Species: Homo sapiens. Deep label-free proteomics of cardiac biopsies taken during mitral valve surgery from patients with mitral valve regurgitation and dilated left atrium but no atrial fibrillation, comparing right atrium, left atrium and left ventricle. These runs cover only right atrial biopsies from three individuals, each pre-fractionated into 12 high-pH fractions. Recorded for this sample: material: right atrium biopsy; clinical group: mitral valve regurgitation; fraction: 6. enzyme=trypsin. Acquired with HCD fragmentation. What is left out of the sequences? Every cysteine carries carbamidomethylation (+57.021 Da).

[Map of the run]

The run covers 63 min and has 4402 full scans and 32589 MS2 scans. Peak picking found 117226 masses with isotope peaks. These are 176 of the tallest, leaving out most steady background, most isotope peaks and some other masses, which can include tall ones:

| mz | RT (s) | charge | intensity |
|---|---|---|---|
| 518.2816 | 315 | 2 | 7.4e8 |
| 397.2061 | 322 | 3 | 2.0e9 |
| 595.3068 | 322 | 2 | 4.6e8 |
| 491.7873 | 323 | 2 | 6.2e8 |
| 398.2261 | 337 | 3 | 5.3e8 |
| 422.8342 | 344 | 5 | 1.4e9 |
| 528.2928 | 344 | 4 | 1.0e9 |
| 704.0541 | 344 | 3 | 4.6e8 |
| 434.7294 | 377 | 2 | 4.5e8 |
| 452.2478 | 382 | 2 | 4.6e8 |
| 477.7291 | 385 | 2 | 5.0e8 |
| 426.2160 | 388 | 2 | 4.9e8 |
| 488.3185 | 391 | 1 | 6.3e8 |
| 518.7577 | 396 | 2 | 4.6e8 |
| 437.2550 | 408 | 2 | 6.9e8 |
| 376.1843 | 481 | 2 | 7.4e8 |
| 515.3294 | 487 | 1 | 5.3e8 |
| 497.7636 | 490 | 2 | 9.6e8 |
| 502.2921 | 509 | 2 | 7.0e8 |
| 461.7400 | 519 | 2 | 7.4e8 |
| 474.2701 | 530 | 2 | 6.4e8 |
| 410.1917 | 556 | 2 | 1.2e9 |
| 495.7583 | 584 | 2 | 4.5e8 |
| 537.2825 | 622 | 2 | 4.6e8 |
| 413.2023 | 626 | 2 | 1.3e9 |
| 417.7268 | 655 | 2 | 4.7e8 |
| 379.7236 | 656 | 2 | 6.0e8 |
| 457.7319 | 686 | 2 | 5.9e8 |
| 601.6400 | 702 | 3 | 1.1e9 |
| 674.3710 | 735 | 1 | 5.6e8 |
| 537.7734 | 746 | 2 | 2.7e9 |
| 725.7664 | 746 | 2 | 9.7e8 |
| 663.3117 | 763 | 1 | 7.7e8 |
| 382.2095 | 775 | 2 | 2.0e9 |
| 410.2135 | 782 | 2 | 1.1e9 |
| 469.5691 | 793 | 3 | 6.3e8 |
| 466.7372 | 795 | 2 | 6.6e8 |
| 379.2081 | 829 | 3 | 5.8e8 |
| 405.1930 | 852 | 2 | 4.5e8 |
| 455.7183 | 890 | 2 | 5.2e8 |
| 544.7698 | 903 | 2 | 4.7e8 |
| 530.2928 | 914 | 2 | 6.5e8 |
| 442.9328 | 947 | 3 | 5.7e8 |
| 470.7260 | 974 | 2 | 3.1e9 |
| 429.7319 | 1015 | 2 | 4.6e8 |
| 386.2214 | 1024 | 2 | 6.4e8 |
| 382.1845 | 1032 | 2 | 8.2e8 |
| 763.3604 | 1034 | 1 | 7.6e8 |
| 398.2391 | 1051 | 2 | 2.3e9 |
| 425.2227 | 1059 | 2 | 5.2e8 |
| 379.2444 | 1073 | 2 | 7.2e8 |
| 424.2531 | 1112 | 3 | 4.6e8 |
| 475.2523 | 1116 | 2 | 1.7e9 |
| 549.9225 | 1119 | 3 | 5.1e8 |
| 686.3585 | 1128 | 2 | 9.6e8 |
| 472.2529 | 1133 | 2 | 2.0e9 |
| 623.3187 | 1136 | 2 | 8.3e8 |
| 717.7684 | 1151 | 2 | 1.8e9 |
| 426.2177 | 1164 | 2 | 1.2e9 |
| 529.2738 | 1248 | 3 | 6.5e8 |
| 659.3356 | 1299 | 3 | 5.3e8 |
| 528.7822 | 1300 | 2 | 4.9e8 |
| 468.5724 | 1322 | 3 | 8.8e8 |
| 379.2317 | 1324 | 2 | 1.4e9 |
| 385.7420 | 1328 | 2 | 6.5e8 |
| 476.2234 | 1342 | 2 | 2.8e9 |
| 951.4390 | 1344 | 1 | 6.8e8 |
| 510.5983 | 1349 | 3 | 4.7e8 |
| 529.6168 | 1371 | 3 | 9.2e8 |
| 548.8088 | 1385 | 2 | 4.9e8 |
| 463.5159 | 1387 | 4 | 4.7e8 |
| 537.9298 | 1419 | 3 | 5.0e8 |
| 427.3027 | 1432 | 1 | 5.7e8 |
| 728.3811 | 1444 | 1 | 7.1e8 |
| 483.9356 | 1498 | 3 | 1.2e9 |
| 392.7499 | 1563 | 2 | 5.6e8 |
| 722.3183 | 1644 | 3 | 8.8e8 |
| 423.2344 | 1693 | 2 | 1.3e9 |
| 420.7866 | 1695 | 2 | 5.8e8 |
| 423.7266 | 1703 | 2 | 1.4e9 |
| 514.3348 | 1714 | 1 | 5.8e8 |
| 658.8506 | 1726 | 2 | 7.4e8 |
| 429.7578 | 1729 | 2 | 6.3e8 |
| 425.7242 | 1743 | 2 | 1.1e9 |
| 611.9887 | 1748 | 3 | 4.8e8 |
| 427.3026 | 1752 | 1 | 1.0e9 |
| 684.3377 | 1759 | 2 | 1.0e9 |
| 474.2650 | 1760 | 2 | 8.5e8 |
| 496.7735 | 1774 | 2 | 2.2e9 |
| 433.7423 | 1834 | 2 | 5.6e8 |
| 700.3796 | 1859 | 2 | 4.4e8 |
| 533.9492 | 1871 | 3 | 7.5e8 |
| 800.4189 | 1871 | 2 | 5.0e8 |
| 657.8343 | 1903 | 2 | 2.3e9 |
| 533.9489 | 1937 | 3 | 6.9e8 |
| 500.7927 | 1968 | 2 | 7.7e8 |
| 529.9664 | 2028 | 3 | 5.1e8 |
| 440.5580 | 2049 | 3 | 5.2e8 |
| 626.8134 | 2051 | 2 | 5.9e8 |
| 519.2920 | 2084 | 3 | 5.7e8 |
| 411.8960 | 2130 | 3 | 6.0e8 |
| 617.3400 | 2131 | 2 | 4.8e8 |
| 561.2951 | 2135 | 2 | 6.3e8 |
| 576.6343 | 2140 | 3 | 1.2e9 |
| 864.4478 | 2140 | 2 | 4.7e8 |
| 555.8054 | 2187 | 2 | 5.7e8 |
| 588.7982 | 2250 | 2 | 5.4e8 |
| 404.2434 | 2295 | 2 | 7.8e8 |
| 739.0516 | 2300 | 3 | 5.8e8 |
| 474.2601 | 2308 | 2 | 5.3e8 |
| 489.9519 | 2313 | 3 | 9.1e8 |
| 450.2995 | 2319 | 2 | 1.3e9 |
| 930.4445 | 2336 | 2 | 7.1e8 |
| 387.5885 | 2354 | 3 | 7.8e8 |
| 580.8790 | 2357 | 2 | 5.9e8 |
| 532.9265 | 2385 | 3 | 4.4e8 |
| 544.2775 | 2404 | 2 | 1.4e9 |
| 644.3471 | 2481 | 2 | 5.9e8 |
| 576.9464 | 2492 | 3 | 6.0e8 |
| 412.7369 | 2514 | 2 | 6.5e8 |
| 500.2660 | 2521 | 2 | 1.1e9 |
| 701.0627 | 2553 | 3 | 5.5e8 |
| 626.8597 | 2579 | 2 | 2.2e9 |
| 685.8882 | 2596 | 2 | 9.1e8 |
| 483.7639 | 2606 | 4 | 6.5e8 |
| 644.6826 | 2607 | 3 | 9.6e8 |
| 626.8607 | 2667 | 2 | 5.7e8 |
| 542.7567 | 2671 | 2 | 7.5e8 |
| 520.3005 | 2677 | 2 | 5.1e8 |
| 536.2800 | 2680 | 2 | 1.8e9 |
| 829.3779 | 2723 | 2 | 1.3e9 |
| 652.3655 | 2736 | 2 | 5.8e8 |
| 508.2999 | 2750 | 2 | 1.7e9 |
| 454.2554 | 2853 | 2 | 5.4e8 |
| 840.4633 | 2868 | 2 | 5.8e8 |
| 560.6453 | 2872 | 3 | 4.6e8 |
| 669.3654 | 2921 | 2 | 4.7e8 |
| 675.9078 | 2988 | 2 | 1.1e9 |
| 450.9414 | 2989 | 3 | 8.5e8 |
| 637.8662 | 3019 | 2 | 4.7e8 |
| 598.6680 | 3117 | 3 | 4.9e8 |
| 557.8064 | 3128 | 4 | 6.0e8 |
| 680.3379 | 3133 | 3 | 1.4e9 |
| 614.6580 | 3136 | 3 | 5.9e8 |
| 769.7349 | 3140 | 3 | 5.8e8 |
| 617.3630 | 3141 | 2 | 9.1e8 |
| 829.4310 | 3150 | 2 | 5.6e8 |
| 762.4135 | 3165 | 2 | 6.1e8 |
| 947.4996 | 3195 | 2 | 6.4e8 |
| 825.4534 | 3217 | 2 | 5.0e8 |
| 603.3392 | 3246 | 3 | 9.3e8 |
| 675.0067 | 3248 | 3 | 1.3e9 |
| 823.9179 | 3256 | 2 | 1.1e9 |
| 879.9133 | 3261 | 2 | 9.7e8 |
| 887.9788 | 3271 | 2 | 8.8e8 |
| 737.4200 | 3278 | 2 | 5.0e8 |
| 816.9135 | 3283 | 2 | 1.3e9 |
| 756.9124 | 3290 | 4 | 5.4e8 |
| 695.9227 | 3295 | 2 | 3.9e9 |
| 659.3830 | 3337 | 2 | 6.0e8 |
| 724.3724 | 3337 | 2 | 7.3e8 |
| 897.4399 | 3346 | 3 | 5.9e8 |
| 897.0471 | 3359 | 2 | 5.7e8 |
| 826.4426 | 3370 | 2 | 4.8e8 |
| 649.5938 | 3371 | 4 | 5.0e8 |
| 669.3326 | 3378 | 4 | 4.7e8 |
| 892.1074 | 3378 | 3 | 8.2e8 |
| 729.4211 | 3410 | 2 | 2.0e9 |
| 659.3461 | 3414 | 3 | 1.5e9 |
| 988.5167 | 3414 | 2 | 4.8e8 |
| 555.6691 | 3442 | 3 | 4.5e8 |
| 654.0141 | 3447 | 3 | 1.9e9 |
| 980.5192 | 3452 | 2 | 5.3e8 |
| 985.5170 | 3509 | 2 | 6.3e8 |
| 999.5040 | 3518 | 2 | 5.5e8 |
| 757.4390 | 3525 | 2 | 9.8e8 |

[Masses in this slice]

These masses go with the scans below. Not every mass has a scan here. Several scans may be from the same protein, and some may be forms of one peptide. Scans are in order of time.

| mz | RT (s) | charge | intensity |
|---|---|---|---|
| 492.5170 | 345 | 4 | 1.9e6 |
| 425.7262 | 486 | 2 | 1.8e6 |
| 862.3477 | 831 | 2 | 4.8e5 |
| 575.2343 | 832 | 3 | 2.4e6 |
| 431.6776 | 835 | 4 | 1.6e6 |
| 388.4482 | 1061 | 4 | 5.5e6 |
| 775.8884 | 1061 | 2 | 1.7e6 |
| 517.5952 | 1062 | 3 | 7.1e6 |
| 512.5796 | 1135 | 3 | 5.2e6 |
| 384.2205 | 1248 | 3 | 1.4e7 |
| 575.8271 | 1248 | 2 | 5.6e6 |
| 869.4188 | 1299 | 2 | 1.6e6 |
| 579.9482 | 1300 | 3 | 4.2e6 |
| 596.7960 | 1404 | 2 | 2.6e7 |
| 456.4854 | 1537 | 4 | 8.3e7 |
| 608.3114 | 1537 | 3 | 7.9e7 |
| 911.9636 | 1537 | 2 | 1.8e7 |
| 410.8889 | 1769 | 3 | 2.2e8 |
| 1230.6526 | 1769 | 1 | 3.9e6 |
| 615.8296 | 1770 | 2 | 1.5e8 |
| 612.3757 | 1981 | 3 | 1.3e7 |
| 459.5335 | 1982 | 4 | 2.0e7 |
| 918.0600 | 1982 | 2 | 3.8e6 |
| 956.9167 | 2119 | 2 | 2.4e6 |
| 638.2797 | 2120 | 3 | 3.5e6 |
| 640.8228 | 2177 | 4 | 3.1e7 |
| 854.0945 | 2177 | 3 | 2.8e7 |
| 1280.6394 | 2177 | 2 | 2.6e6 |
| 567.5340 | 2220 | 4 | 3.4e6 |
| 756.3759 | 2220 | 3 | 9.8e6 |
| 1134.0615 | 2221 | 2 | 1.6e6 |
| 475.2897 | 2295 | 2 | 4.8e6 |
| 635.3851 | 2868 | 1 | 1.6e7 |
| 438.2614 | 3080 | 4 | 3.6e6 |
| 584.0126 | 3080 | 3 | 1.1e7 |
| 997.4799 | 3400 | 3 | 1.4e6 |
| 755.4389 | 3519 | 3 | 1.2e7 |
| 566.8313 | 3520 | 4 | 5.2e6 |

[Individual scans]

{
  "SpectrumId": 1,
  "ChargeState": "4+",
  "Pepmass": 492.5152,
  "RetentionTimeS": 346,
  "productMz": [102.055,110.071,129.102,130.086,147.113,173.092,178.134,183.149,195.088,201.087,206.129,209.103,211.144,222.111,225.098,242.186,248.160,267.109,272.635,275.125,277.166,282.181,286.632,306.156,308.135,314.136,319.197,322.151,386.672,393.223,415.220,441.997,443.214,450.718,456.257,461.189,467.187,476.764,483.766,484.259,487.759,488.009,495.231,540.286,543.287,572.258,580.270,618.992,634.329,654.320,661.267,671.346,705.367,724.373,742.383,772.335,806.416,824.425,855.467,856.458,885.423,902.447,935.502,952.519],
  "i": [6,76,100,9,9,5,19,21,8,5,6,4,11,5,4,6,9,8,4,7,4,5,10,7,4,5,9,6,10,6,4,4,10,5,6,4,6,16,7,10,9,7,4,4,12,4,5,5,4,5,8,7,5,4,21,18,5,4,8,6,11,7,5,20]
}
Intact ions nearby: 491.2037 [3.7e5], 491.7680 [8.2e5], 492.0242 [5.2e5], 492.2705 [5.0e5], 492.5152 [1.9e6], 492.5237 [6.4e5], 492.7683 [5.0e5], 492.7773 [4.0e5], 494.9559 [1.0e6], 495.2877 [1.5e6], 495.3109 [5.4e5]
Ranked matches:
1. AQ(deam)ELEAKMKWTNLLYK - 0.45
2. something else - 0.55
Peak assignments:
imm(E)	102.055
y1-H2O	129.102
y1-NH3	130.086
y1	147.113
a2	173.092
b2	201.087
a4	415.220
b4	443.214
prec-H2O++++	488.009
b5	572.258
b15-NH3++	902.447

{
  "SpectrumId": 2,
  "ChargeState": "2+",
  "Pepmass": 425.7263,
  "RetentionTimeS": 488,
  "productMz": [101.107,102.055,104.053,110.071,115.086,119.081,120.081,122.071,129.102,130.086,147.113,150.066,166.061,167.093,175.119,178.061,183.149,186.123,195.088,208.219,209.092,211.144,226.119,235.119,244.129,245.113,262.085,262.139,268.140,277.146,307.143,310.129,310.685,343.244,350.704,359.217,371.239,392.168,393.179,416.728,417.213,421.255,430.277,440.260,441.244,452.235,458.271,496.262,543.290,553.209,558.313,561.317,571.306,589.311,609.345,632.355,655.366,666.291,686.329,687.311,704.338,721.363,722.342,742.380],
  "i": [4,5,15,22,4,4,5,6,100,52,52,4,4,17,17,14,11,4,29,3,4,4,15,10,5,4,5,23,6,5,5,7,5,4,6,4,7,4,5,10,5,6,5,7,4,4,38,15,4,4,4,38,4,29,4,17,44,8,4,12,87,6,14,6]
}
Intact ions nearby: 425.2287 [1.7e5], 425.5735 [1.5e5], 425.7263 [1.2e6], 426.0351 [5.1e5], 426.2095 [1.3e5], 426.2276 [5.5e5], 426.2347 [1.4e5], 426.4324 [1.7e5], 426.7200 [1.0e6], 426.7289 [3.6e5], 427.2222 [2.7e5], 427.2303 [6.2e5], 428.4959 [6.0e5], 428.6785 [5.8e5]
Ranked matches:
1. RTLSMDK - 0.98
Peak assignments:
imm(K)	101.107
imm(M)	104.053
y1-H2O	129.102
y1-NH3	130.086
y1	147.113
y2-H2O	244.129
y2-NH3	245.113
y2	262.139
a3	343.244
b3	371.239
y3	393.179
prec-NH3++	417.213
a4	430.277
b4-H2O	440.260
b4-NH3	441.244
b4	458.271
a5	561.317
b5-H2O	571.306
b5	589.311
b6-H2O	686.329
b6-NH3	687.311
b6	704.338

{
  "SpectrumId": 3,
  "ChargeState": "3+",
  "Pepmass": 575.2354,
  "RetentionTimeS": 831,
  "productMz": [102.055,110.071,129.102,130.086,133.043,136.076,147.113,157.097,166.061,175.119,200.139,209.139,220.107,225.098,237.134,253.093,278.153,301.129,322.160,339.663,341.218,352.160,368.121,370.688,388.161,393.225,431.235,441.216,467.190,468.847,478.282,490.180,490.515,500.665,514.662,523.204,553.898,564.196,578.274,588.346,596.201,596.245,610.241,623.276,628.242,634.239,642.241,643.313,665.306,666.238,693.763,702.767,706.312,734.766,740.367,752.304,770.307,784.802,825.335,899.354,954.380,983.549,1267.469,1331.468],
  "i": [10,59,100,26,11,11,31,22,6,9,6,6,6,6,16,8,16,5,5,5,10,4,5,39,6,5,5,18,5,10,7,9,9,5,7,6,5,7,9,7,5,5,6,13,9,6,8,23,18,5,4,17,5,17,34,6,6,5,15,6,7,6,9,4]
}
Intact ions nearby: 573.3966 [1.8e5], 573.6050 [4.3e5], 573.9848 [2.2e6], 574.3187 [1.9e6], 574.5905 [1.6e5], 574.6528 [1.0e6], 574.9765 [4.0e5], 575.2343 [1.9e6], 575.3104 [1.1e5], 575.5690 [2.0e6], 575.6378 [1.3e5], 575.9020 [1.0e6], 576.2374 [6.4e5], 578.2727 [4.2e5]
Ranked matches:
1. GVVHDDM(ox)ECSHYMK - 0.99
Peak assignments:
imm(E)	102.055
imm(H)	110.071
a2	129.102
y1-NH3	130.086
imm(C(cam))	133.043
imm(Y)	136.076
y1	147.113
b2	157.097
int. VH-CO	209.139
int. SH	225.098
int. VH	237.134
int. HD	253.093
y2	278.153
int. HY	301.129
int. VHD	352.160
int. HDD	368.121
int. SHY	388.161
b4	393.225
y3	441.216
int. VHDD	467.190
y11+++	490.180
y11+++ M+1	490.515
y12+++	523.204
prec-CH4SO+++	553.898
y4	578.274
b6	623.276
y10-CH4SO++	634.239
b11++	642.241
y5	665.306
y10++	666.238
y11-CH4SO++	702.767
b7-CH4SO	706.312
y11++	734.766
b7-H2O	752.304
b7	770.307
y6	825.335
b8	899.354
y7	954.380
y10-CH4SO	1267.469
y10	1331.468

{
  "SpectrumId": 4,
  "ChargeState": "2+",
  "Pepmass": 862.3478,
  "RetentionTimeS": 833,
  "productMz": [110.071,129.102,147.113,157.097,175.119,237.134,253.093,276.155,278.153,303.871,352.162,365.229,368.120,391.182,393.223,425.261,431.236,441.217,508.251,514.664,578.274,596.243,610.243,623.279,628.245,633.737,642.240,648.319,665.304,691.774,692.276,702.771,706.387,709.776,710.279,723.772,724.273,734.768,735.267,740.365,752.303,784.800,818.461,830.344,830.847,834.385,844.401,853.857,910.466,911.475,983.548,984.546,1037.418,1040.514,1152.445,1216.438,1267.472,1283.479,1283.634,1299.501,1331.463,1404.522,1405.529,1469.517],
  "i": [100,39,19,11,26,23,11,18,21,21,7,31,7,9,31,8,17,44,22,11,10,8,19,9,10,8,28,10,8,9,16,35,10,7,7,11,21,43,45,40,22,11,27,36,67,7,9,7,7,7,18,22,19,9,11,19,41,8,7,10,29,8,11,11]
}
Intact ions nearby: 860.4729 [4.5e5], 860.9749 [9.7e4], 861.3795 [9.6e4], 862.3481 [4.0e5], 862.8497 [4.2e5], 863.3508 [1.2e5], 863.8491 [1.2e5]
The same neutral mass as scan 3, at another charge and at about the same time. The peaks in common include that scan's b11++, y1, y2, y3, y4, y5, y10 and y11++.
Ranked matches:
1. GVVHDDM(ox)ECSHYMK - 0.99
Peak assignments:
imm(H)	110.071
a2	129.102
y1	147.113
b2	157.097
y2	278.153
int. VHD	352.162
a4	365.229
int. HDD	368.120
b4	393.223
y3	441.217
b5	508.251
y4	578.274
b6	623.279
b11++	642.240
y5	665.304
y11-CH4SO++	702.771
b12++	723.772
y11++	734.768
y11++ M+1	735.267
b7-H2O	752.303
prec-CH4SO++	830.344
prec-CH4SO++ M+1	830.847
y8-CH4SO	1037.418
y9-CH4SO	1152.445
y9	1216.438
y10-CH4SO	1267.472
b11	1283.479
y10	1331.463
y11-CH4SO	1404.522
y11-CH4SO M+1	1405.529

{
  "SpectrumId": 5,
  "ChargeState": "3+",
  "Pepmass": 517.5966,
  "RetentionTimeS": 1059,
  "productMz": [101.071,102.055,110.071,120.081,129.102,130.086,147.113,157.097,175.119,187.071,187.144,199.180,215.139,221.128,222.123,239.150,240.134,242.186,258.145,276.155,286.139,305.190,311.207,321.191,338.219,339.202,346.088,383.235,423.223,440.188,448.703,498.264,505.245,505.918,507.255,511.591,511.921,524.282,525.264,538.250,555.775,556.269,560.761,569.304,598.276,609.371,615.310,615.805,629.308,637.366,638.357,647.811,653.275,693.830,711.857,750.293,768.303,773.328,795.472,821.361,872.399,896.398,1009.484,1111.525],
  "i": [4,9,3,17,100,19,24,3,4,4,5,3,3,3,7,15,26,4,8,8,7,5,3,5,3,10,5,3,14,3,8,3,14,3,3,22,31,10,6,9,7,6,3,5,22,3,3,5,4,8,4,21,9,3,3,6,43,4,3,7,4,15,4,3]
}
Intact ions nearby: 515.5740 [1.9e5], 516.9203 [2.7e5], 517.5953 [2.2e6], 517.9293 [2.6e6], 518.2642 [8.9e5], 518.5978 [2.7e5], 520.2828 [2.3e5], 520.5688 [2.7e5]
Ranked matches:
1. QKVGELKDDDFEK - 0.99
Peak assignments:
a1	101.071
imm(E)	102.055
b2-H2O++	120.081
y1-H2O	129.102
y1-NH3	130.086
y1	147.113
int. VG	157.097
int. GE	187.071
b2-H2O	239.150
b2-NH3	240.134
int. LK	242.186
y2-H2O	258.145
y2	276.155
int. VGE	286.139
b3-H2O	338.219
b3-NH3	339.202
int. DDD	346.088
b7-H2O++	383.235
y3	423.223
y7-NH3++	440.188
y7++	448.703
b9-H2O++	498.264
y8++	505.245
prec-H2O+++	511.591
prec-NH3+++	511.921
b5-H2O	524.282
b5-NH3	525.264
y4	538.250
b10-H2O++	555.775
b10-NH3++	556.269
y9-H2O++	560.761
y10++	598.276
b11-H2O++	629.308
b6-H2O	637.366
y11++	647.811
y5	653.275
b12-H2O++	693.830
y12++	711.857
y6-H2O	750.293
y6	768.303
y7	896.398
y8	1009.484
b10-NH3	1111.525

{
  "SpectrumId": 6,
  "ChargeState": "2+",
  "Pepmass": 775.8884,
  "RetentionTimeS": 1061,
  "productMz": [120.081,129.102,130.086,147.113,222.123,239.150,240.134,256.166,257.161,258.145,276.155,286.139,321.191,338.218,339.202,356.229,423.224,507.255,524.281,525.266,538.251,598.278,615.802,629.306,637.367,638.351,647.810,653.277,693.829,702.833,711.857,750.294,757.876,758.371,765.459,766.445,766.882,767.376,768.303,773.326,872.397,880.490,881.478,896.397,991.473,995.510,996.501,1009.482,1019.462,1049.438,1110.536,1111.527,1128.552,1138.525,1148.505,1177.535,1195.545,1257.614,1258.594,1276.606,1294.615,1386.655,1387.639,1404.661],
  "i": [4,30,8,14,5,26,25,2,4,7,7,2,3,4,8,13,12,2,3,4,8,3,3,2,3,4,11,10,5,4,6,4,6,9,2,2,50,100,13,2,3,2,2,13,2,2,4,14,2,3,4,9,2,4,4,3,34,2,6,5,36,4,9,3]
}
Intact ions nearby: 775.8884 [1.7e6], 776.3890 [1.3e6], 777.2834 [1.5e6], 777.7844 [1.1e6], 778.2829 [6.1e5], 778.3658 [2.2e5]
The same neutral mass as scan 5, at another charge and at about the same time. The peaks in common include scan 5's y4, y5, y6, y7, y8, y10++, y11++ and y12++.
Ranked matches:
1. QKVGELKDDDFEK - 0.99
Peak assignments:
imm(F)	120.081
y1-H2O	129.102
y1-NH3	130.086
y1	147.113
b2-H2O	239.150
b2-NH3	240.134
b2	257.161
y2-H2O	258.145
y2	276.155
int. VGE	286.139
b3-H2O	338.218
b3-NH3	339.202
b3	356.229
y3	423.224
b5-H2O	524.281
b5-NH3	525.266
y4	538.251
y10++	598.278
b11-H2O++	629.306
b6-H2O	637.367
b6-NH3	638.351
y11++	647.810
y5	653.277
b12-H2O++	693.829
b12++	702.833
y12++	711.857
y6-H2O	750.294
b7-H2O	765.459
b7-NH3	766.445
prec-H2O++	766.882
prec-NH3++	767.376
y6	768.303
b8-H2O	880.490
b8-NH3	881.478
y7	896.397
y8-H2O	991.473
b9-H2O	995.510
b9-NH3	996.501
y8	1009.482
b10-H2O	1110.536
b10-NH3	1111.527
b10	1128.552
y9	1138.525
y10-H2O	1177.535
y10	1195.545
b11-H2O	1257.614
b11-NH3	1258.594
y11-H2O	1276.606
y11	1294.615
b12-H2O	1386.655
b12-NH3	1387.639
b12	1404.661

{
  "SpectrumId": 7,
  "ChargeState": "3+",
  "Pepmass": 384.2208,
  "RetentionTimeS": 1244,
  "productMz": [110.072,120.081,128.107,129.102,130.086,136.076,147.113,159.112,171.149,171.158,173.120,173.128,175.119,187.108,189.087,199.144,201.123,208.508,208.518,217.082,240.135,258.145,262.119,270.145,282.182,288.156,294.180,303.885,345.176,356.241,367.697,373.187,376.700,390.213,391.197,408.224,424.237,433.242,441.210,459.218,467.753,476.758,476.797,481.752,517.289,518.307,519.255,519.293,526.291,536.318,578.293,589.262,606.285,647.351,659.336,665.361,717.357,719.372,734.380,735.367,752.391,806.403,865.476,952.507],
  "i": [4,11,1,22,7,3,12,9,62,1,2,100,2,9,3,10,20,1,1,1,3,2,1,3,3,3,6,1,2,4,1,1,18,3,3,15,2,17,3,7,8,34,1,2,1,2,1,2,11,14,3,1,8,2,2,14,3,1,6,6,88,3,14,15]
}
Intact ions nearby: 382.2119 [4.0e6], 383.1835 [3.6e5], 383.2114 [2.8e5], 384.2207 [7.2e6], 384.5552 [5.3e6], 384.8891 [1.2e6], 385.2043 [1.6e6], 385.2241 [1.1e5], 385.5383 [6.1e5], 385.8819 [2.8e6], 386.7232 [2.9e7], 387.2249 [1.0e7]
Ranked matches:
1. VVSLSEKNFK - 0.99
Peak assignments:
imm(F)	120.081
y1-H2O	129.102
y1-NH3	130.086
y1	147.113
int. VS-CO	159.112
a2	171.149
int. SL-CO	173.128
int. VS	187.108
int. SE-CO	189.087
b2	199.144
int. SL	201.123
int. SE	217.082
int. EK-H2O	240.135
int. EK	258.145
int. NF	262.119
int. SLS-H2O	270.145
int. SLS	288.156
y2	294.180
int. SEK	345.176
y6-H2O++	367.697
y6++	376.700
y3-H2O	390.213
y3-NH3	391.197
y3	408.224
y7-H2O++	424.237
y7++	433.242
int. SEKN	459.218
y8-H2O++	467.753
y8++	476.758
y9-H2O++	517.289
y4-H2O	518.307
int. EKNF	519.255
y4-NH3	519.293
y9++	526.291
y4	536.318
y5-H2O	647.351
y5	665.361
y6-H2O	734.380
y6-NH3	735.367
y6	752.391
y7	865.476
y8	952.507

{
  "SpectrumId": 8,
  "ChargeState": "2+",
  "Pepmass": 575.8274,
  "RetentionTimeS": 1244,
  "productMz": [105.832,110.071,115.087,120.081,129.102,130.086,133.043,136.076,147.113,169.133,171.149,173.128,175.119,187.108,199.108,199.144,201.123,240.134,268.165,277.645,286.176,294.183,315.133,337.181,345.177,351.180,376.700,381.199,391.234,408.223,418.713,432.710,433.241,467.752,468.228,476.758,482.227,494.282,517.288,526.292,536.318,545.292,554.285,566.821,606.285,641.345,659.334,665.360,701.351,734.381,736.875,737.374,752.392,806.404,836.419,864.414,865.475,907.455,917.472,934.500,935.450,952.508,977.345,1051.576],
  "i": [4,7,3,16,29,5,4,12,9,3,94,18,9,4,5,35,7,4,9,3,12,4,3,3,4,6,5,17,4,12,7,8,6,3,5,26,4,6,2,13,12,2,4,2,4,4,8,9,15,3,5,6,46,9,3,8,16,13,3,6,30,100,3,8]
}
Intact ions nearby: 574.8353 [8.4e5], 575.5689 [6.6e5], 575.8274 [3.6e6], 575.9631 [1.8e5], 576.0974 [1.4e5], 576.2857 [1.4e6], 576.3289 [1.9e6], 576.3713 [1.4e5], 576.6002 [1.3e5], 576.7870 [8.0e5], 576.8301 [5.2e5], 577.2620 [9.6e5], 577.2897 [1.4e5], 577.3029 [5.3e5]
The same neutral mass as scan 7, in a different charge state and at about the same time. Shared peaks include that scan's y5, y6, y6++, y7, y7++, y8, y8++ and y9++.
Ranked matches:
1. VVSLSEKNFK - 0.99
Peak assignments:
imm(F)	120.081
y1-H2O	129.102
y1-NH3	130.086
y1	147.113
a2	171.149
int. SL-CO	173.128
int. VS	187.108
b2	199.144
int. SL	201.123
b3-H2O	268.165
b3	286.176
y2	294.183
int. SEK	345.177
y6++	376.700
y3	408.223
y7++	433.241
y8-H2O++	467.752
y8++	476.758
y9-H2O++	517.288
y9++	526.292
y4	536.318
prec-H2O++	566.821
y5	665.360
y6-H2O	734.381
y6	752.392
y7	865.475
y8-H2O	934.500
y8	952.508
y9	1051.576

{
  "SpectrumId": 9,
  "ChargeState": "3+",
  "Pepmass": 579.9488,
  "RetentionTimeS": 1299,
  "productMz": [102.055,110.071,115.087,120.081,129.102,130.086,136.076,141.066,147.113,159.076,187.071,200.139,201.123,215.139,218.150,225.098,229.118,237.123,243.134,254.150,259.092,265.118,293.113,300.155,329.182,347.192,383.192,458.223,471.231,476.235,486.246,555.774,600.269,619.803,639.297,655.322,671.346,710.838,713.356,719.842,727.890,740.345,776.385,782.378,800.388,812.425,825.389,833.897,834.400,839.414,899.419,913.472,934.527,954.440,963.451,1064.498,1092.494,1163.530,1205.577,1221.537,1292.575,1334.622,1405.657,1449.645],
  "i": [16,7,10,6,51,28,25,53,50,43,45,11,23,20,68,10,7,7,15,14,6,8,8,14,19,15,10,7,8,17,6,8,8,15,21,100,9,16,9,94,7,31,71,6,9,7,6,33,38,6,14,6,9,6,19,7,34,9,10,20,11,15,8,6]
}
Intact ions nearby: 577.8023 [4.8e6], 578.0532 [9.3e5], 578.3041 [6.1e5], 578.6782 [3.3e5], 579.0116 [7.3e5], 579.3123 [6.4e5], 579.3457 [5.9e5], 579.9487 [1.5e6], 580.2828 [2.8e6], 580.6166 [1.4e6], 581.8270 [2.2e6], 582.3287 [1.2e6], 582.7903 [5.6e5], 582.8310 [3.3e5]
Ranked matches:
1. ADLEAQRDVTYEEAK - 0.99
Peak assignments:
imm(E)	102.055
y1-H2O	129.102
y1-NH3	130.086
imm(Y)	136.076
y1	147.113
a2	159.076
b2	187.071
y2-H2O	200.139
y2-NH3	201.123
int. LE-CO	215.139
y2	218.150
int. DL	229.118
int. TY-CO	237.123
int. LE	243.134
int. EE	259.092
int. TY	265.118
int. YE	293.113
b3	300.155
y3-H2O	329.182
y3	347.192
y4-H2O	458.223
int. AQRD	471.231
y4	476.235
y9++	555.774
y10++	619.803
y5	639.297
y11++	655.322
y12-H2O++	710.838
y12++	719.842
y6	740.345
y13++	776.385
y14-NH3++	825.389
y14++	833.897
y14++ M+1	834.400
y7	839.414
b8	899.419
y8	954.440

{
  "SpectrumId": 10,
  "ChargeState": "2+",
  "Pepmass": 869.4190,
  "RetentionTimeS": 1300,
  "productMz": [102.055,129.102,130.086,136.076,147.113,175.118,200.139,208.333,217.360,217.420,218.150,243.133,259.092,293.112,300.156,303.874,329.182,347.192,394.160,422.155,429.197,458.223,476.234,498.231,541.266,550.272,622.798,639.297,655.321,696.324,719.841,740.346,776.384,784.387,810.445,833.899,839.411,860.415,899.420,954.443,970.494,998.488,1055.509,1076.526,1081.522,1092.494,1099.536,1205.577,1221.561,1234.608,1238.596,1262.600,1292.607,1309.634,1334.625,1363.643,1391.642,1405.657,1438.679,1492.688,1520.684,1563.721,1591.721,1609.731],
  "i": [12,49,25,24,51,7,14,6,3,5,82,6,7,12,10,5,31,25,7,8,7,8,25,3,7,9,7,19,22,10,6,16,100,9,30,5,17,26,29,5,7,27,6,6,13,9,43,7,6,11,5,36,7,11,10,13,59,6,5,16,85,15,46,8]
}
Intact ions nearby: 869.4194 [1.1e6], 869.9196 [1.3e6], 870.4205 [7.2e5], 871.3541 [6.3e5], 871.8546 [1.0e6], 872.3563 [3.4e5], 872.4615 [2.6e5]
The same neutral mass as scan 9, in a different charge state and at about the same time. Recurring here: that scan's y5, y6, y7, y8, y11++, y12++, y13++ and y14++.
Ranked matches:
1. ADLEAQRDVTYEEAK - 0.99
Peak assignments:
imm(E)	102.055
y1-H2O	129.102
y1-NH3	130.086
imm(Y)	136.076
y1	147.113
y2-H2O	200.139
y2	218.150
int. LE	243.133
int. EE	259.092
int. YE	293.112
b3	300.156
y3-H2O	329.182
y3	347.192
int. TYE	394.160
int. YEE	422.155
b4	429.197
y4-H2O	458.223
y4	476.234
b10-H2O++	541.266
b10++	550.272
b11-H2O++	622.798
y5	639.297
y11++	655.321
b12++	696.324
y12++	719.841
y6	740.346
y13++	776.384
b7	784.387
y14++	833.899
y7	839.411
prec-H2O++	860.415
b8	899.420
y8	954.443
a9	970.494
b9	998.488
b10-H2O	1081.522
b10	1099.536
a11	1234.608
y10	1238.596
b11	1262.600
y11-NH3	1292.607
y11	1309.634
a12	1363.643
b12	1391.642
y12	1438.679
a13	1492.688
b13	1520.684
a14	1563.721
b14	1591.721

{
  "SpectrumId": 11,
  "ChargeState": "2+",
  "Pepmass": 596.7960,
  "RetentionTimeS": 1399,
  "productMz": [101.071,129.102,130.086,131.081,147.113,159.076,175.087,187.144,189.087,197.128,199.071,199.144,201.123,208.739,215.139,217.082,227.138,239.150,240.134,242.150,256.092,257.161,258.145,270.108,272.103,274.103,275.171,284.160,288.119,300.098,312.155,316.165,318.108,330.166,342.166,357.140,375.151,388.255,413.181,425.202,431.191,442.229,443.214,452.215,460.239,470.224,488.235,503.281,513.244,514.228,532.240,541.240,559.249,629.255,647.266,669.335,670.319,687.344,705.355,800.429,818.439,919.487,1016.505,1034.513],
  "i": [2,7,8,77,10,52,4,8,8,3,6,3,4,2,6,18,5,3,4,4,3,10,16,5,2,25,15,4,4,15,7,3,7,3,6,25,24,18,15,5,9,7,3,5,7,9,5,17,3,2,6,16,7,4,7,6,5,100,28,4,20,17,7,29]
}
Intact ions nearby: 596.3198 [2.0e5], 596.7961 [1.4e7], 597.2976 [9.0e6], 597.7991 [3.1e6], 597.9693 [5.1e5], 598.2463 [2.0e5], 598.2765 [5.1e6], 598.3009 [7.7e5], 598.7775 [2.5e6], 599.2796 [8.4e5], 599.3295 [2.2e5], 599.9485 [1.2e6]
Ranked matches: no confident match

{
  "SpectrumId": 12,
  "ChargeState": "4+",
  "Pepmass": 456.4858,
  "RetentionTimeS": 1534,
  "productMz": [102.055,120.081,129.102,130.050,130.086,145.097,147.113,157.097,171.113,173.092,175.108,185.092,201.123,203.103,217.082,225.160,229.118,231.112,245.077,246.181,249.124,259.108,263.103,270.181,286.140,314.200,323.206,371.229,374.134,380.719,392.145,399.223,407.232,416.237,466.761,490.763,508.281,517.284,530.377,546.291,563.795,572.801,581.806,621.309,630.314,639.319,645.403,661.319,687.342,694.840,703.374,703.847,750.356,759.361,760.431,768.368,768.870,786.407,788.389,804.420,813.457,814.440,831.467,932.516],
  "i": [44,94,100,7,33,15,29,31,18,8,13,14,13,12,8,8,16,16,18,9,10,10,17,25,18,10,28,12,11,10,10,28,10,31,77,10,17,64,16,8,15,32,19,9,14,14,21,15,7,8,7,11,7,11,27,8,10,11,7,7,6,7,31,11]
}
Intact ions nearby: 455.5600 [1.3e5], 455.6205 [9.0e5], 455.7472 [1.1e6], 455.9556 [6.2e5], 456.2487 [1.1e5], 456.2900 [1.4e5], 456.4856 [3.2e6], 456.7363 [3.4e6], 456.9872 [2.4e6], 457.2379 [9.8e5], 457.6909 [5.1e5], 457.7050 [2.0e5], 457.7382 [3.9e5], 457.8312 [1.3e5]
Ranked matches:
1. LGVEFDETTADDRKVK - 0.99
Peak assignments:
imm(E)	102.055
imm(F)	120.081
y1-H2O	129.102
y1-NH3	130.086
int. TA-CO	145.097
y1	147.113
int. GV	157.097
b2	171.113
int. TA	173.092
int. TT-CO	175.108
int. TT-H2O	185.092
int. VE-CO	201.123
int. TT	203.103
int. DE-CO	217.082
int. VE	229.118
int. DE	245.077
y2	246.181
int. FD	263.103
b3	270.181
int. GVE	286.140
y5-H2O++	314.200
y5++	323.206
a4	371.229
int. EFD-H2O	374.134
y6++	380.719
int. EFD	392.145
b4	399.223
y7-H2O++	407.232
y7++	416.237
y8++	466.761
y9-H2O++	508.281
y9++	517.284
y4	530.377
b5	546.291
y10-H2O++	572.801
y10++	581.806
y11-H2O++	630.314
y11++	639.319
y5	645.403
b6	661.319
y12-H2O++	703.847
y6	760.431
y13-H2O++	768.368
y13-H2O++ M+1	768.870
y7-H2O	813.457
y7-NH3	814.440
y7	831.467
y8	932.516

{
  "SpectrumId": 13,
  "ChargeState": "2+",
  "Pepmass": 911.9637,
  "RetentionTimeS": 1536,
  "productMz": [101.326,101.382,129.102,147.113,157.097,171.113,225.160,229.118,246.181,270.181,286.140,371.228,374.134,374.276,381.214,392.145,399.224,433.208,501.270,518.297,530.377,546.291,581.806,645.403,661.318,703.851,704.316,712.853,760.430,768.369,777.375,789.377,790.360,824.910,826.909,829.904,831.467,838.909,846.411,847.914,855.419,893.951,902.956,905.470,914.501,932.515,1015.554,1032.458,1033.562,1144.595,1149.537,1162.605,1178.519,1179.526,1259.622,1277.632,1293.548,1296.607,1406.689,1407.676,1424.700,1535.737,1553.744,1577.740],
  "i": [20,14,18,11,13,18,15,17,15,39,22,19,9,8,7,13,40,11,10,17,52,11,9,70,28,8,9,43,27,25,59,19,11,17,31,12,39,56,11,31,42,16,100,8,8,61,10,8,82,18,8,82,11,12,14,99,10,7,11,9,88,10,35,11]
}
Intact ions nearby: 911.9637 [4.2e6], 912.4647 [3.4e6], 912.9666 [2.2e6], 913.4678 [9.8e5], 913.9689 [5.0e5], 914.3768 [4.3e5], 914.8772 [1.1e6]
The same neutral mass as scan 12, in a different charge state and at about the same time. Shared peaks include scan 12's y1, y2, y4, y5, y6, y7, y8 and y10++.
Ranked matches:
1. LGVEFDETTADDRKVK - 0.99
Peak assignments:
y1-H2O	129.102
y1	147.113
int. GV	157.097
b2	171.113
int. VE	229.118
y2	246.181
b3	270.181
int. GVE	286.140
a4	371.228
int. EFD-H2O	374.134
y3	374.276
b4-H2O	381.214
int. EFD	392.145
b4	399.224
int. GVEF	433.208
a5	518.297
y4	530.377
b5	546.291
y10++	581.806
y5	645.403
b6	661.318
y12-H2O++	703.851
y12++	712.853
y6	760.430
y13-H2O++	768.369
y13++	777.375
b14++	789.377
b7	790.360
y14++	826.909
b15-H2O++	829.904
y7	831.467
b15++	838.909
y15-H2O++	846.411
y15++	855.419
prec-H2O++	902.956
y8-H2O	914.501
y8	932.515
y9-H2O	1015.554
y9	1033.562
y10-H2O	1144.595
y10	1162.605
b11	1178.519
b11 M+1	1179.526
y11-H2O	1259.622
y11	1277.632
b12	1293.548
y12-H2O	1406.689
y12-NH3	1407.676
y12	1424.700
y13-H2O	1535.737
y13	1553.744
b14	1577.740

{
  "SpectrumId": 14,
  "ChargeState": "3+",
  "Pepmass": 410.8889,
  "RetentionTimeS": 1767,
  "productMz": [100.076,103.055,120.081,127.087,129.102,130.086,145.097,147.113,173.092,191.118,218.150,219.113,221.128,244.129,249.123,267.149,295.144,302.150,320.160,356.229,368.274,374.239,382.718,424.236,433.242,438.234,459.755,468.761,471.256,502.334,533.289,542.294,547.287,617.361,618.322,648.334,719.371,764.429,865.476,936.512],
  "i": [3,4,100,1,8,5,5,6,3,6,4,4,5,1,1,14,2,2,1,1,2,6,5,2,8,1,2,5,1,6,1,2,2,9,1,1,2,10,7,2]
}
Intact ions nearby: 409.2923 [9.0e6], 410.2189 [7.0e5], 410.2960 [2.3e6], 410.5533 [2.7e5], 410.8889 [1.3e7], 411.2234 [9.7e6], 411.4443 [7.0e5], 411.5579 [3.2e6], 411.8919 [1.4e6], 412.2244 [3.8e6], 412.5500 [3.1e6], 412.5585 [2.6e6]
Ranked matches:
1. FFATFDKGVAK - 0.99
Peak assignments:
imm(F)	120.081
y1-H2O	129.102
y1-NH3	130.086
int. AT-CO	145.097
y1	147.113
int. AT	173.092
int. FA-CO	191.118
y2	218.150
int. FA	219.113
int. TF-CO	221.128
int. DK	244.129
int. TF	249.123
a2	267.149
b2	295.144
int. FAT-H2O	302.150
int. FAT	320.160
y4-H2O	356.229
y4	374.239
y7++	382.718
y8-H2O++	424.236
y8++	433.242
y9-H2O++	459.755
y9++	468.761
y5	502.334
y10-H2O++	533.289
y10++	542.294
y6	617.361
y7	764.429
y8	865.476
y9	936.512

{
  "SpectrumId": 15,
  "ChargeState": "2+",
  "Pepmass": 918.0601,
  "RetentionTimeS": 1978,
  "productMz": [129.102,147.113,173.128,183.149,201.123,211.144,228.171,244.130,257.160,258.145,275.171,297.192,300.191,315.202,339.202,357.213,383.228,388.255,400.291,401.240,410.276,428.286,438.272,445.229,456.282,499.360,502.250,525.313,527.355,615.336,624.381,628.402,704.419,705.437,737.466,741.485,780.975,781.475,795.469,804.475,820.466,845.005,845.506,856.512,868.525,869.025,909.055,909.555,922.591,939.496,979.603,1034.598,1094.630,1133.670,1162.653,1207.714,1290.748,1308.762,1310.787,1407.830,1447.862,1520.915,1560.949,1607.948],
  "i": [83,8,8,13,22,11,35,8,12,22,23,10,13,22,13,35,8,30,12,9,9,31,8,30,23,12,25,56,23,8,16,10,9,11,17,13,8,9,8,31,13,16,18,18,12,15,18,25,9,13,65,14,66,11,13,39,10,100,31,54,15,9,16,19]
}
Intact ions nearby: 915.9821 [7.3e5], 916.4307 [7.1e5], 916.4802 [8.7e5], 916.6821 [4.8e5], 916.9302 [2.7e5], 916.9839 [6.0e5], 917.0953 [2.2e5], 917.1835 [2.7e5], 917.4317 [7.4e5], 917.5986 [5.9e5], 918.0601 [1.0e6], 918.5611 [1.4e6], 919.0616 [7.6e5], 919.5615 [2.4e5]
Ranked matches:
1. VKSIVTLDGGKLVHLQK - 0.99
Peak assignments:
y1-H2O	129.102
y1	147.113
int. SI-CO	173.128
int. SI	201.123
b2-NH3	211.144
b2	228.171
y2-H2O	257.160
y2-NH3	258.145
y2	275.171
b3-H2O	297.192
int. SIV	300.191
b3	315.202
y3	388.255
a4	400.291
int. SIVT	401.240
b4-H2O	410.276
b4	428.286
a5	499.360
y4	525.313
b5	527.355
y5	624.381
b6	628.402
y13++	704.419
y6	737.466
b7	741.485
b15++	780.975
b15++ M+1	781.475
y15-H2O++	795.469
y15++	804.475
b16++	845.005
b16++ M+1	845.506
b8	856.512
y16++	868.525
y16++ M+1	869.025
prec-H2O++	909.055
prec-H2O++ M+1	909.555
y8	922.591
y9	979.603
y10	1094.630
y11	1207.714
y12-H2O	1290.748
y12	1308.762
y13	1407.830
b14	1447.862
y14	1520.915
b15	1560.949
y15	1607.948

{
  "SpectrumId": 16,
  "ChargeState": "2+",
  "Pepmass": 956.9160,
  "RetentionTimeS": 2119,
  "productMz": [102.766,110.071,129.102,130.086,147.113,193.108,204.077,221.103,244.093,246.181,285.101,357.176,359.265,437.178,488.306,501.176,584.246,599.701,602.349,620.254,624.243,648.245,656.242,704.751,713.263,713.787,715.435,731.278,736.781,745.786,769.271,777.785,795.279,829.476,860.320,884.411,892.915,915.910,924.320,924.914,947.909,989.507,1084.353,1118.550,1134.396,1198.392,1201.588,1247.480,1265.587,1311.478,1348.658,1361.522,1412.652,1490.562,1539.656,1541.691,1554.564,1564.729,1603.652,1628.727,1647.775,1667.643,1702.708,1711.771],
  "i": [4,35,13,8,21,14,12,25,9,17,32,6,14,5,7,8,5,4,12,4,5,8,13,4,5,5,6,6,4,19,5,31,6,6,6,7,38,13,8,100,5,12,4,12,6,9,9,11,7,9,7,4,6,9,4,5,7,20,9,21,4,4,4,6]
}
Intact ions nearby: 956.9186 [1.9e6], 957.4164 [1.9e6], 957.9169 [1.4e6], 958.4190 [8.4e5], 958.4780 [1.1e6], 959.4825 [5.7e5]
Ranked matches:
1. HM(ox)SEFM(ox)ECNLNELVK - 0.99
Peak assignments:
imm(H)	110.071
y1-H2O	129.102
y1-NH3	130.086
y1	147.113
b2-CH4SO	221.103
int. NE	244.093
y2	246.181
b2	285.101
int. LNE	357.176
y3	359.265
b4-CH4SO	437.178
y4	488.306
b4	501.176
b5-CH4SO	584.246
b9++	599.701
y5	602.349
b5	648.245
b10++	656.242
b11-NH3++	704.751
b11++	713.263
y6	715.435
b6-CH4SO	731.278
b12-NH3++	769.271
b12++	777.785
b6	795.279
y7	829.476
b7-CH4SO	860.320
b7	924.320
prec-CH4SO++	924.914
prec-H2O++	947.909
y8	989.507
b8	1084.353
y9	1118.550
b9-CH4SO	1134.396
b9	1198.392
y10-CH4SO	1201.588
b10-CH4SO	1247.480
y10	1265.587
b10	1311.478
y11-CH4SO	1348.658
b11-CH4SO	1361.522
y11	1412.652
b12-CH4SO	1490.562
y12	1541.691
b12	1554.564
y13-CH4SO	1564.729
b13-CH4SO	1603.652
y13	1628.727
b13	1667.643
b14-CH4SO	1702.708
y14-CH4SO	1711.771

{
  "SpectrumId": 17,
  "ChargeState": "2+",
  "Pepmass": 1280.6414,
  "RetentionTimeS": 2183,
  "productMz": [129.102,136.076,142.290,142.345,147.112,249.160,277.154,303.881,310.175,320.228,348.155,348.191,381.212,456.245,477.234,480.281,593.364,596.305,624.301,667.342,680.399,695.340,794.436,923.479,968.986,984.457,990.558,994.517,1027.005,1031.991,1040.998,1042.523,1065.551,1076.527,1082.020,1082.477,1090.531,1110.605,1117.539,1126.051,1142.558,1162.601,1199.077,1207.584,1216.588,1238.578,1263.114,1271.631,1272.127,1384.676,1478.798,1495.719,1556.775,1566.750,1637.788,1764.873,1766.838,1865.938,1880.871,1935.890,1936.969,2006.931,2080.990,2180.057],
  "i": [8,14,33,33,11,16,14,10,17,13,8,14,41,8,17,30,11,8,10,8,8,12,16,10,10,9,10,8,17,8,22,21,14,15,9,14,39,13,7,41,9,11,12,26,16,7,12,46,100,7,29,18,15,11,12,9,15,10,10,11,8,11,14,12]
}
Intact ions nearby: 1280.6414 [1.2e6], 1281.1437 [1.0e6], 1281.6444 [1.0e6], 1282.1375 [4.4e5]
Ranked matches:
1. YLAEFATGNDRKEAAENSLVAYK - 0.99
Peak assignments:
y1-H2O	129.102
imm(Y)	136.076
y1	147.112
a2	249.160
b2	277.154
y2	310.175
int. AEF	348.155
b3	348.191
y3	381.212
b4	477.234
y4	480.281
y5	593.364
a5	596.305
b5	624.301
a6	667.342
y6	680.399
b6	695.340
y7	794.436
y8	923.479
y18++	968.986
b18++	984.457
y9	994.517
b19-H2O++	1031.991
b19++	1040.998
y19++	1042.523
y10	1065.551
b20-NH3++	1082.020
b10	1082.477
b20++	1090.531
b21-NH3++	1117.539
b21++	1126.051
y21++	1142.558
b22-NH3++	1199.077
b22++	1207.584
b11	1238.578
prec-H2O++	1271.631
prec-NH3++	1272.127
y13	1478.798
b13	1495.719
b14	1566.750
b15	1637.788
y16	1764.873
b16	1766.838
y17	1865.938
b17	1880.871
y18	1936.969
b19	2080.990
b20	2180.057

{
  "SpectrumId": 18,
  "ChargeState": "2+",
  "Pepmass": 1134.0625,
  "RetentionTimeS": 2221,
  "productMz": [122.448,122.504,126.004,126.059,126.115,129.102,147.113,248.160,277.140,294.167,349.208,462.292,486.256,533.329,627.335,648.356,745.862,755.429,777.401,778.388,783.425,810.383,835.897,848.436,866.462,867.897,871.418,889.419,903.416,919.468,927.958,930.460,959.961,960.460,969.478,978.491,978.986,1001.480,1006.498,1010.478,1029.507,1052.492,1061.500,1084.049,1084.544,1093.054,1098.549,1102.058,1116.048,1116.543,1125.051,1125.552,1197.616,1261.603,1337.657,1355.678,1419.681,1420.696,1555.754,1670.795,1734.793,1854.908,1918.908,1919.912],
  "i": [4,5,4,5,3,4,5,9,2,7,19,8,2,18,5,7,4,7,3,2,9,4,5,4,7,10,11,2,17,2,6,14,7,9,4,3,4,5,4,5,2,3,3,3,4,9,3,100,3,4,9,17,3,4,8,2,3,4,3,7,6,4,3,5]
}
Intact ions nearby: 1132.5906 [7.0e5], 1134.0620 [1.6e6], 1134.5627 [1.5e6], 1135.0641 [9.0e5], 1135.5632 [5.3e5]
Ranked matches:
1. HRGYLGVM(ox)PAYSAAEDALTTK - 0.99
Peak assignments:
y1-H2O	129.102
y1	147.113
y2	248.160
b2-NH3	277.140
b2	294.167
y3	349.208
y4	462.292
y5	533.329
b5	627.335
y6	648.356
b14++	745.862
a7	755.429
y7	777.401
b7	783.425
b15++	810.383
y8	848.436
b8-CH4SO	866.462
b16++	867.897
b17++	903.416
y9	919.468
b8	930.460
b18++	959.961
b18++ M+1	960.460
b19-H2O++	1001.480
y10	1006.498
b19++	1010.478
b20-NH3++	1052.492
b10	1098.549
prec-CH4SO++	1102.058
prec-H2O++	1125.051
prec-NH3++	1125.552
b11-CH4SO	1197.616
b11	1261.603
y13	1337.657
b13-CH4SO	1355.678
b13	1419.681
y14-CH4SO	1420.696
b15-CH4SO	1555.754
b16-CH4SO	1670.795
b16	1734.793
b18-CH4SO	1854.908
b18	1918.908
b18 M+1	1919.912

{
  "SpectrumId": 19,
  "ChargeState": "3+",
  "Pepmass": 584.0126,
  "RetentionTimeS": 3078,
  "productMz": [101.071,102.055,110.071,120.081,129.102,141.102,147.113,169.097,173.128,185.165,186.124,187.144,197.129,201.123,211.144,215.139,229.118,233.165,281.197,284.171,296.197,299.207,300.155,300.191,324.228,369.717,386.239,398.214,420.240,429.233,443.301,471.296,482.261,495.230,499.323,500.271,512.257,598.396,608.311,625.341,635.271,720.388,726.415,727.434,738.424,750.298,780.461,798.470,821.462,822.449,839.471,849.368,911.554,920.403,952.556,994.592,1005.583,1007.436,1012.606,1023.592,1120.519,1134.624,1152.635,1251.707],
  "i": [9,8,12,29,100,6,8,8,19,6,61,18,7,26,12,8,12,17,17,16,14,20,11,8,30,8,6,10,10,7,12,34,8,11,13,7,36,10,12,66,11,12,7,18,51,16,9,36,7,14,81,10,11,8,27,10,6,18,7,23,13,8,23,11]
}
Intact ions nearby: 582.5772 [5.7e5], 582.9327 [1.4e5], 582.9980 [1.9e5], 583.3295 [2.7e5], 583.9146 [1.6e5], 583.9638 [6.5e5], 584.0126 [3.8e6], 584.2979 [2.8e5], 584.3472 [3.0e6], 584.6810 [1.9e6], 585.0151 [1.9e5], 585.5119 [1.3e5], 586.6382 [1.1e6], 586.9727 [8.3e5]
Ranked matches:
1. GKISIVEALTLLNNHK - 0.99
Peak assignments:
imm(E)	102.055
imm(H)	110.071
y1-H2O	129.102
b3-H2O++	141.102
y1	147.113
b2-NH3	169.097
int. IS-CO	173.128
b2	186.124
int. LT-CO	187.144
int. LT-H2O	197.129
int. IS	201.123
int. LT	215.139
int. VE	229.118
b3-H2O	281.197
y2	284.171
b3	299.207
int. VEA	300.155
int. SIV	300.191
y6++	369.717
b4	386.239
y3	398.214
y7++	420.240
int. SIVE	429.233
y4-NH3	495.230
b5	499.323
y4	512.257
b6	598.396
y5-NH3	608.311
y5	625.341
y13++	726.415
b7	727.434
y6	738.424
b8-H2O	780.461
b8	798.470
y7-H2O	821.462
y7-NH3	822.449
y7	839.471
b9	911.554
y8	952.556
b10-H2O	994.592
y9-H2O	1005.583
b10	1012.606
y9	1023.592
y10-H2O	1134.624
y10	1152.635
y11	1251.707

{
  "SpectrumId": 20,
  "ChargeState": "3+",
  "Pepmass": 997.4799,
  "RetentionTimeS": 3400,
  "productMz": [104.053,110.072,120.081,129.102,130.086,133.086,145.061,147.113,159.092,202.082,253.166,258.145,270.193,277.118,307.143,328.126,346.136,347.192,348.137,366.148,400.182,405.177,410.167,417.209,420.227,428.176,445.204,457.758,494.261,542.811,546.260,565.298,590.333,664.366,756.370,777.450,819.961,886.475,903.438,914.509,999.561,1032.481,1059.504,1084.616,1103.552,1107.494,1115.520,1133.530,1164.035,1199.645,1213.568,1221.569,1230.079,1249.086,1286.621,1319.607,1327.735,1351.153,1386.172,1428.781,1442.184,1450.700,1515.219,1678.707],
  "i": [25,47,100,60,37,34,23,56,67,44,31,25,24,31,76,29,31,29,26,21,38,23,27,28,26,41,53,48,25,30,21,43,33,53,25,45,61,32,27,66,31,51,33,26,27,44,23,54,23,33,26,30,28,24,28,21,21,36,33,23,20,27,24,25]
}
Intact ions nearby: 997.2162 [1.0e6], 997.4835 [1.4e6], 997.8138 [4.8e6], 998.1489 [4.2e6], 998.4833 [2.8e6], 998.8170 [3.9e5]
Ranked matches:
1. LRPEEMFETWEDDLN(deam)GIHIVAFAEK - 0.99
Peak assignments:
imm(M)	104.053
imm(H)	110.072
imm(F)	120.081
y1-H2O	129.102
y1-NH3	130.086
y1	147.113
imm(W)	159.092
b2-NH3	253.166
y2-H2O	258.145
b2	270.193
int. FE	277.118
y3	347.192
y8++	457.758
y4	494.261
y10++	542.811
y5	565.298
y6	664.366
b6	756.370
y7	777.450
b7	903.438
y8	914.509
b8	1032.481
y10	1084.616
b18++	1107.494
b9-H2O	1115.520
b9	1133.530
b19++	1164.035
y11	1199.645
b20++	1213.568
b21++	1249.086
b10	1319.607
b13	1678.707

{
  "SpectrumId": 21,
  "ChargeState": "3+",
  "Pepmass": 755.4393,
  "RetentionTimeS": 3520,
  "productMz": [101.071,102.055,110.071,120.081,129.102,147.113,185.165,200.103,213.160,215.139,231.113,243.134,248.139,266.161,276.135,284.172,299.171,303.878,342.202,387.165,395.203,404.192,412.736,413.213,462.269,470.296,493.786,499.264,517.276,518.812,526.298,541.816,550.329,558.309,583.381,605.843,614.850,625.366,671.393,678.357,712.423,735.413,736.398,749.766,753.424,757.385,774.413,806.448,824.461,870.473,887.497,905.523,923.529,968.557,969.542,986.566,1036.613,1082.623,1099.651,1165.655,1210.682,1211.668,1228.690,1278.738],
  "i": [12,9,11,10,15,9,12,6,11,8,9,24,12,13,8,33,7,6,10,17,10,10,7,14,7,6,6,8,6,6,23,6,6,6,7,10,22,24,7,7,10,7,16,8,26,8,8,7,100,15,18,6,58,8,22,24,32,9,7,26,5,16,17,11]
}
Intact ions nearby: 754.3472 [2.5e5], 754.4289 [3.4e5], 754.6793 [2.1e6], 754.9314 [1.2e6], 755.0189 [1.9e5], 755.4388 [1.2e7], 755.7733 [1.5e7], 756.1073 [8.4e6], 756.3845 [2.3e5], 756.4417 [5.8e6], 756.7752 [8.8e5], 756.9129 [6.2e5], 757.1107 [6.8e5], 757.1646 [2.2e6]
Ranked matches:
1. QFQLKEIVLELVAQVLEHK - 0.99
Peak assignments:
a1	101.071
imm(E)	102.055
imm(H)	110.071
imm(F)	120.081
y1-H2O	129.102
y1	147.113
int. IV-CO	185.165
int. AQ	200.103
int. IV	213.160
int. EI-CO	215.139
int. EI	243.134
a2	248.139
y2-H2O	266.161
b2	276.135
y2	284.172
int. VAQ	299.171
int. EIV	342.202
b3-NH3	387.165
y3-H2O	395.203
b3	404.192
y7++	412.736
y3	413.213
y8++	462.269
int. KEIV	470.296
b8++	493.786
b4-H2O	499.264
b4	517.276
y9++	518.812
y4	526.298
b9-NH3++	541.816
b9++	550.329
b10-H2O++	605.843
b10++	614.850
y5	625.366
b11++	671.393
y6-H2O	735.413
y6-NH3	736.398
prec-NH3+++	749.766
y6	753.424
b6-NH3	757.385
b6	774.413
y7-H2O	806.448
y7	824.461
b7-NH3	870.473
b7	887.497
y8-H2O	905.523
y8	923.529
b8-H2O	968.557
b8-NH3	969.542
b8	986.566
y9	1036.613
b9-NH3	1082.623
b9	1099.651
y10	1165.655
b10-H2O	1210.682
b10-NH3	1211.668
b10	1228.690
y11	1278.738

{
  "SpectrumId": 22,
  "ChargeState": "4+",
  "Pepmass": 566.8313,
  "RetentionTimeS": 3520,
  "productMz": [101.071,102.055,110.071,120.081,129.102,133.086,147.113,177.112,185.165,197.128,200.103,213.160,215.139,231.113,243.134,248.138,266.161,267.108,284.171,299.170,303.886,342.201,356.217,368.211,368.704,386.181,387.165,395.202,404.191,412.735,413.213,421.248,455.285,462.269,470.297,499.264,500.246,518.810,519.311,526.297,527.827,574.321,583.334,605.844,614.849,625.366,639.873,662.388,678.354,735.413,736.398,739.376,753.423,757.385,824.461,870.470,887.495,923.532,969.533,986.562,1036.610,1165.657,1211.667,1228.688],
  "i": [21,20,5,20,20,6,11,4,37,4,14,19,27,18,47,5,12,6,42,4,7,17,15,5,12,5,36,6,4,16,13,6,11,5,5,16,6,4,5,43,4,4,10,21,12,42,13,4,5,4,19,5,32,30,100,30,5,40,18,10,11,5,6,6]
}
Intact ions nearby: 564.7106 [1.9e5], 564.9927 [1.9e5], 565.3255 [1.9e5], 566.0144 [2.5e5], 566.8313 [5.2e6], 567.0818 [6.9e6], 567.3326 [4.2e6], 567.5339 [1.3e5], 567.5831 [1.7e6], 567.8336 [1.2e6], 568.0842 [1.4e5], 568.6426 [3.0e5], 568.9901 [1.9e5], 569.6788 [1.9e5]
The same neutral mass as scan 21, at another charge and at about the same time. Shared peaks include scan 21's y6, y7, y7++, y8, y8++, y9, y9++ and y10.
Ranked matches:
1. QFQLKEIVLELVAQVLEHK - 0.99
Peak assignments:
a1	101.071
imm(E)	102.055
imm(H)	110.071
imm(F)	120.081
y1-H2O	129.102
y1	147.113
int. IV-CO	185.165
int. AQ	200.103
int. IV	213.160
int. EI-CO	215.139
int. EI	243.134
a2	248.138
y2-H2O	266.161
int. EH	267.108
y2	284.171
int. VAQ	299.170
int. EIV	342.201
int. LEL	356.217
y6-H2O++	368.211
y6-NH3++	368.704
b3-H2O	386.181
b3-NH3	387.165
y3-H2O	395.202
b3	404.191
y7++	412.735
y3	413.213
int. EIVL	455.285
y8++	462.269
int. KEIV	470.297
b4-H2O	499.264
b4-NH3	500.246
y9++	518.810
y9++ M+1	519.311
y4	526.297
y10-H2O++	574.321
y10++	583.334
b10-H2O++	605.844
b10++	614.849
y5	625.366
y11++	639.873
b11-H2O++	662.388
y6-H2O	735.413
y6-NH3	736.398
y6	753.423
b6-NH3	757.385
y7	824.461
b7-NH3	870.470
b7	887.495
y8	923.532
b8-NH3	969.533
b8	986.562
y9	1036.610
y10	1165.657
b10-NH3	1211.667
b10	1228.688

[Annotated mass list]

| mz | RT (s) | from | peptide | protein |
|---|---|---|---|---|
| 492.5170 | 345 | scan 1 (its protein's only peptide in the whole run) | AQ(deam)ELEAKMKWTNLLYK (only a guess) | SURF6, if the peptide is right (rests on one peptide) |
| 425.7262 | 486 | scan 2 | RTLSMDK | PFKL |
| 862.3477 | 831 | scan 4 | GVVHDDM(ox)ECSHYMK | METAP2 |
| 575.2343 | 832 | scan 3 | GVVHDDM(ox)ECSHYMK | METAP2 |
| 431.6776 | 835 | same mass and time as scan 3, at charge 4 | GVVHDDM(ox)ECSHYMK | METAP2 |
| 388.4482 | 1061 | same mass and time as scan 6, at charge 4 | QKVGELKDDDFEK | MAP2K1 |
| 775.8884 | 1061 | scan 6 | QKVGELKDDDFEK | MAP2K1 |
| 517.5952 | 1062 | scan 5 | QKVGELKDDDFEK | MAP2K1 |
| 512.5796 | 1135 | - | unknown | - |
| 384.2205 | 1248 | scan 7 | VVSLSEKNFK | CASQ2 |
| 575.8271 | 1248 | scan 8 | VVSLSEKNFK | CASQ2 |
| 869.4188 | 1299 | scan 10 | ADLEAQRDVTYEEAK | RAB14 |
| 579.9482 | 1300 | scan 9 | ADLEAQRDVTYEEAK | RAB14 |
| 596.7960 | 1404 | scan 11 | unknown | - |
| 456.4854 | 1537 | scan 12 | LGVEFDETTADDRKVK | FABP3 |
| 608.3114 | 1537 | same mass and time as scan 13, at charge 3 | LGVEFDETTADDRKVK | FABP3 |
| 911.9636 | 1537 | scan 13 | LGVEFDETTADDRKVK | FABP3 |
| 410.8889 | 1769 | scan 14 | FFATFDKGVAK | CASQ2 |
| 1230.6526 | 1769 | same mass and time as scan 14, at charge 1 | FFATFDKGVAK | CASQ2 |
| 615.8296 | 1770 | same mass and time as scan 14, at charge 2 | FFATFDKGVAK | CASQ2 |
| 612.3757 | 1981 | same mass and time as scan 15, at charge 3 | VKSIVTLDGGKLVHLQK | FABP3 |
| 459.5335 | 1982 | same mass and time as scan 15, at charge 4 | VKSIVTLDGGKLVHLQK | FABP3 |
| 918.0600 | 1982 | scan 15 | VKSIVTLDGGKLVHLQK | FABP3 |
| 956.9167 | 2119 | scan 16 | HM(ox)SEFM(ox)ECNLNELVK | PSMA1 |
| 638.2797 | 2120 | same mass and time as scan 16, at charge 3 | HM(ox)SEFM(ox)ECNLNELVK | PSMA1 |
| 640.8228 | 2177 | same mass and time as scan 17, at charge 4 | YLAEFATGNDRKEAAENSLVAYK | YWHAE |
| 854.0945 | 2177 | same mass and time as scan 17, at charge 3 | YLAEFATGNDRKEAAENSLVAYK | YWHAE |
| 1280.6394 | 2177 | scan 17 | YLAEFATGNDRKEAAENSLVAYK | YWHAE |
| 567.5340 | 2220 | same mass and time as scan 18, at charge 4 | HRGYLGVM(ox)PAYSAAEDALTTK | CRYM |
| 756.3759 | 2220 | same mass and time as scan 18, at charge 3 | HRGYLGVM(ox)PAYSAAEDALTTK | CRYM |
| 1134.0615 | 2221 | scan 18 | HRGYLGVM(ox)PAYSAAEDALTTK | CRYM |
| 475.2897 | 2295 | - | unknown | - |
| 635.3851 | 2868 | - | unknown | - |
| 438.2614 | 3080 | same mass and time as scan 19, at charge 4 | GKISIVEALTLLNNHK | NDUFAF4 |
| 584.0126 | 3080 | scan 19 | GKISIVEALTLLNNHK | NDUFAF4 |
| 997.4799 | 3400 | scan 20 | LRPEEMFETWEDDLN(deam)GIHIVAFAEK | CASQ2 |
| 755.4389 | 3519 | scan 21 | QFQLKEIVLELVAQVLEHK | CASQ2 |
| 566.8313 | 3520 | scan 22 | QFQLKEIVLELVAQVLEHK | CASQ2 |

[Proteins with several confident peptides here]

- Scans 7, 8, 14, 20, 21 and 22: 4 peptides of Calsequestrin-2 (CASQ2, O14958). These scans cover residues 34-43, 69-87, 195-205 and 252-276 of its 399 residues.
- Scans 12, 13 and 15: 2 peptides of Fatty acid-binding protein, heart (FABP3, P05413). These scans cover residues 67-97 of its 133 residues.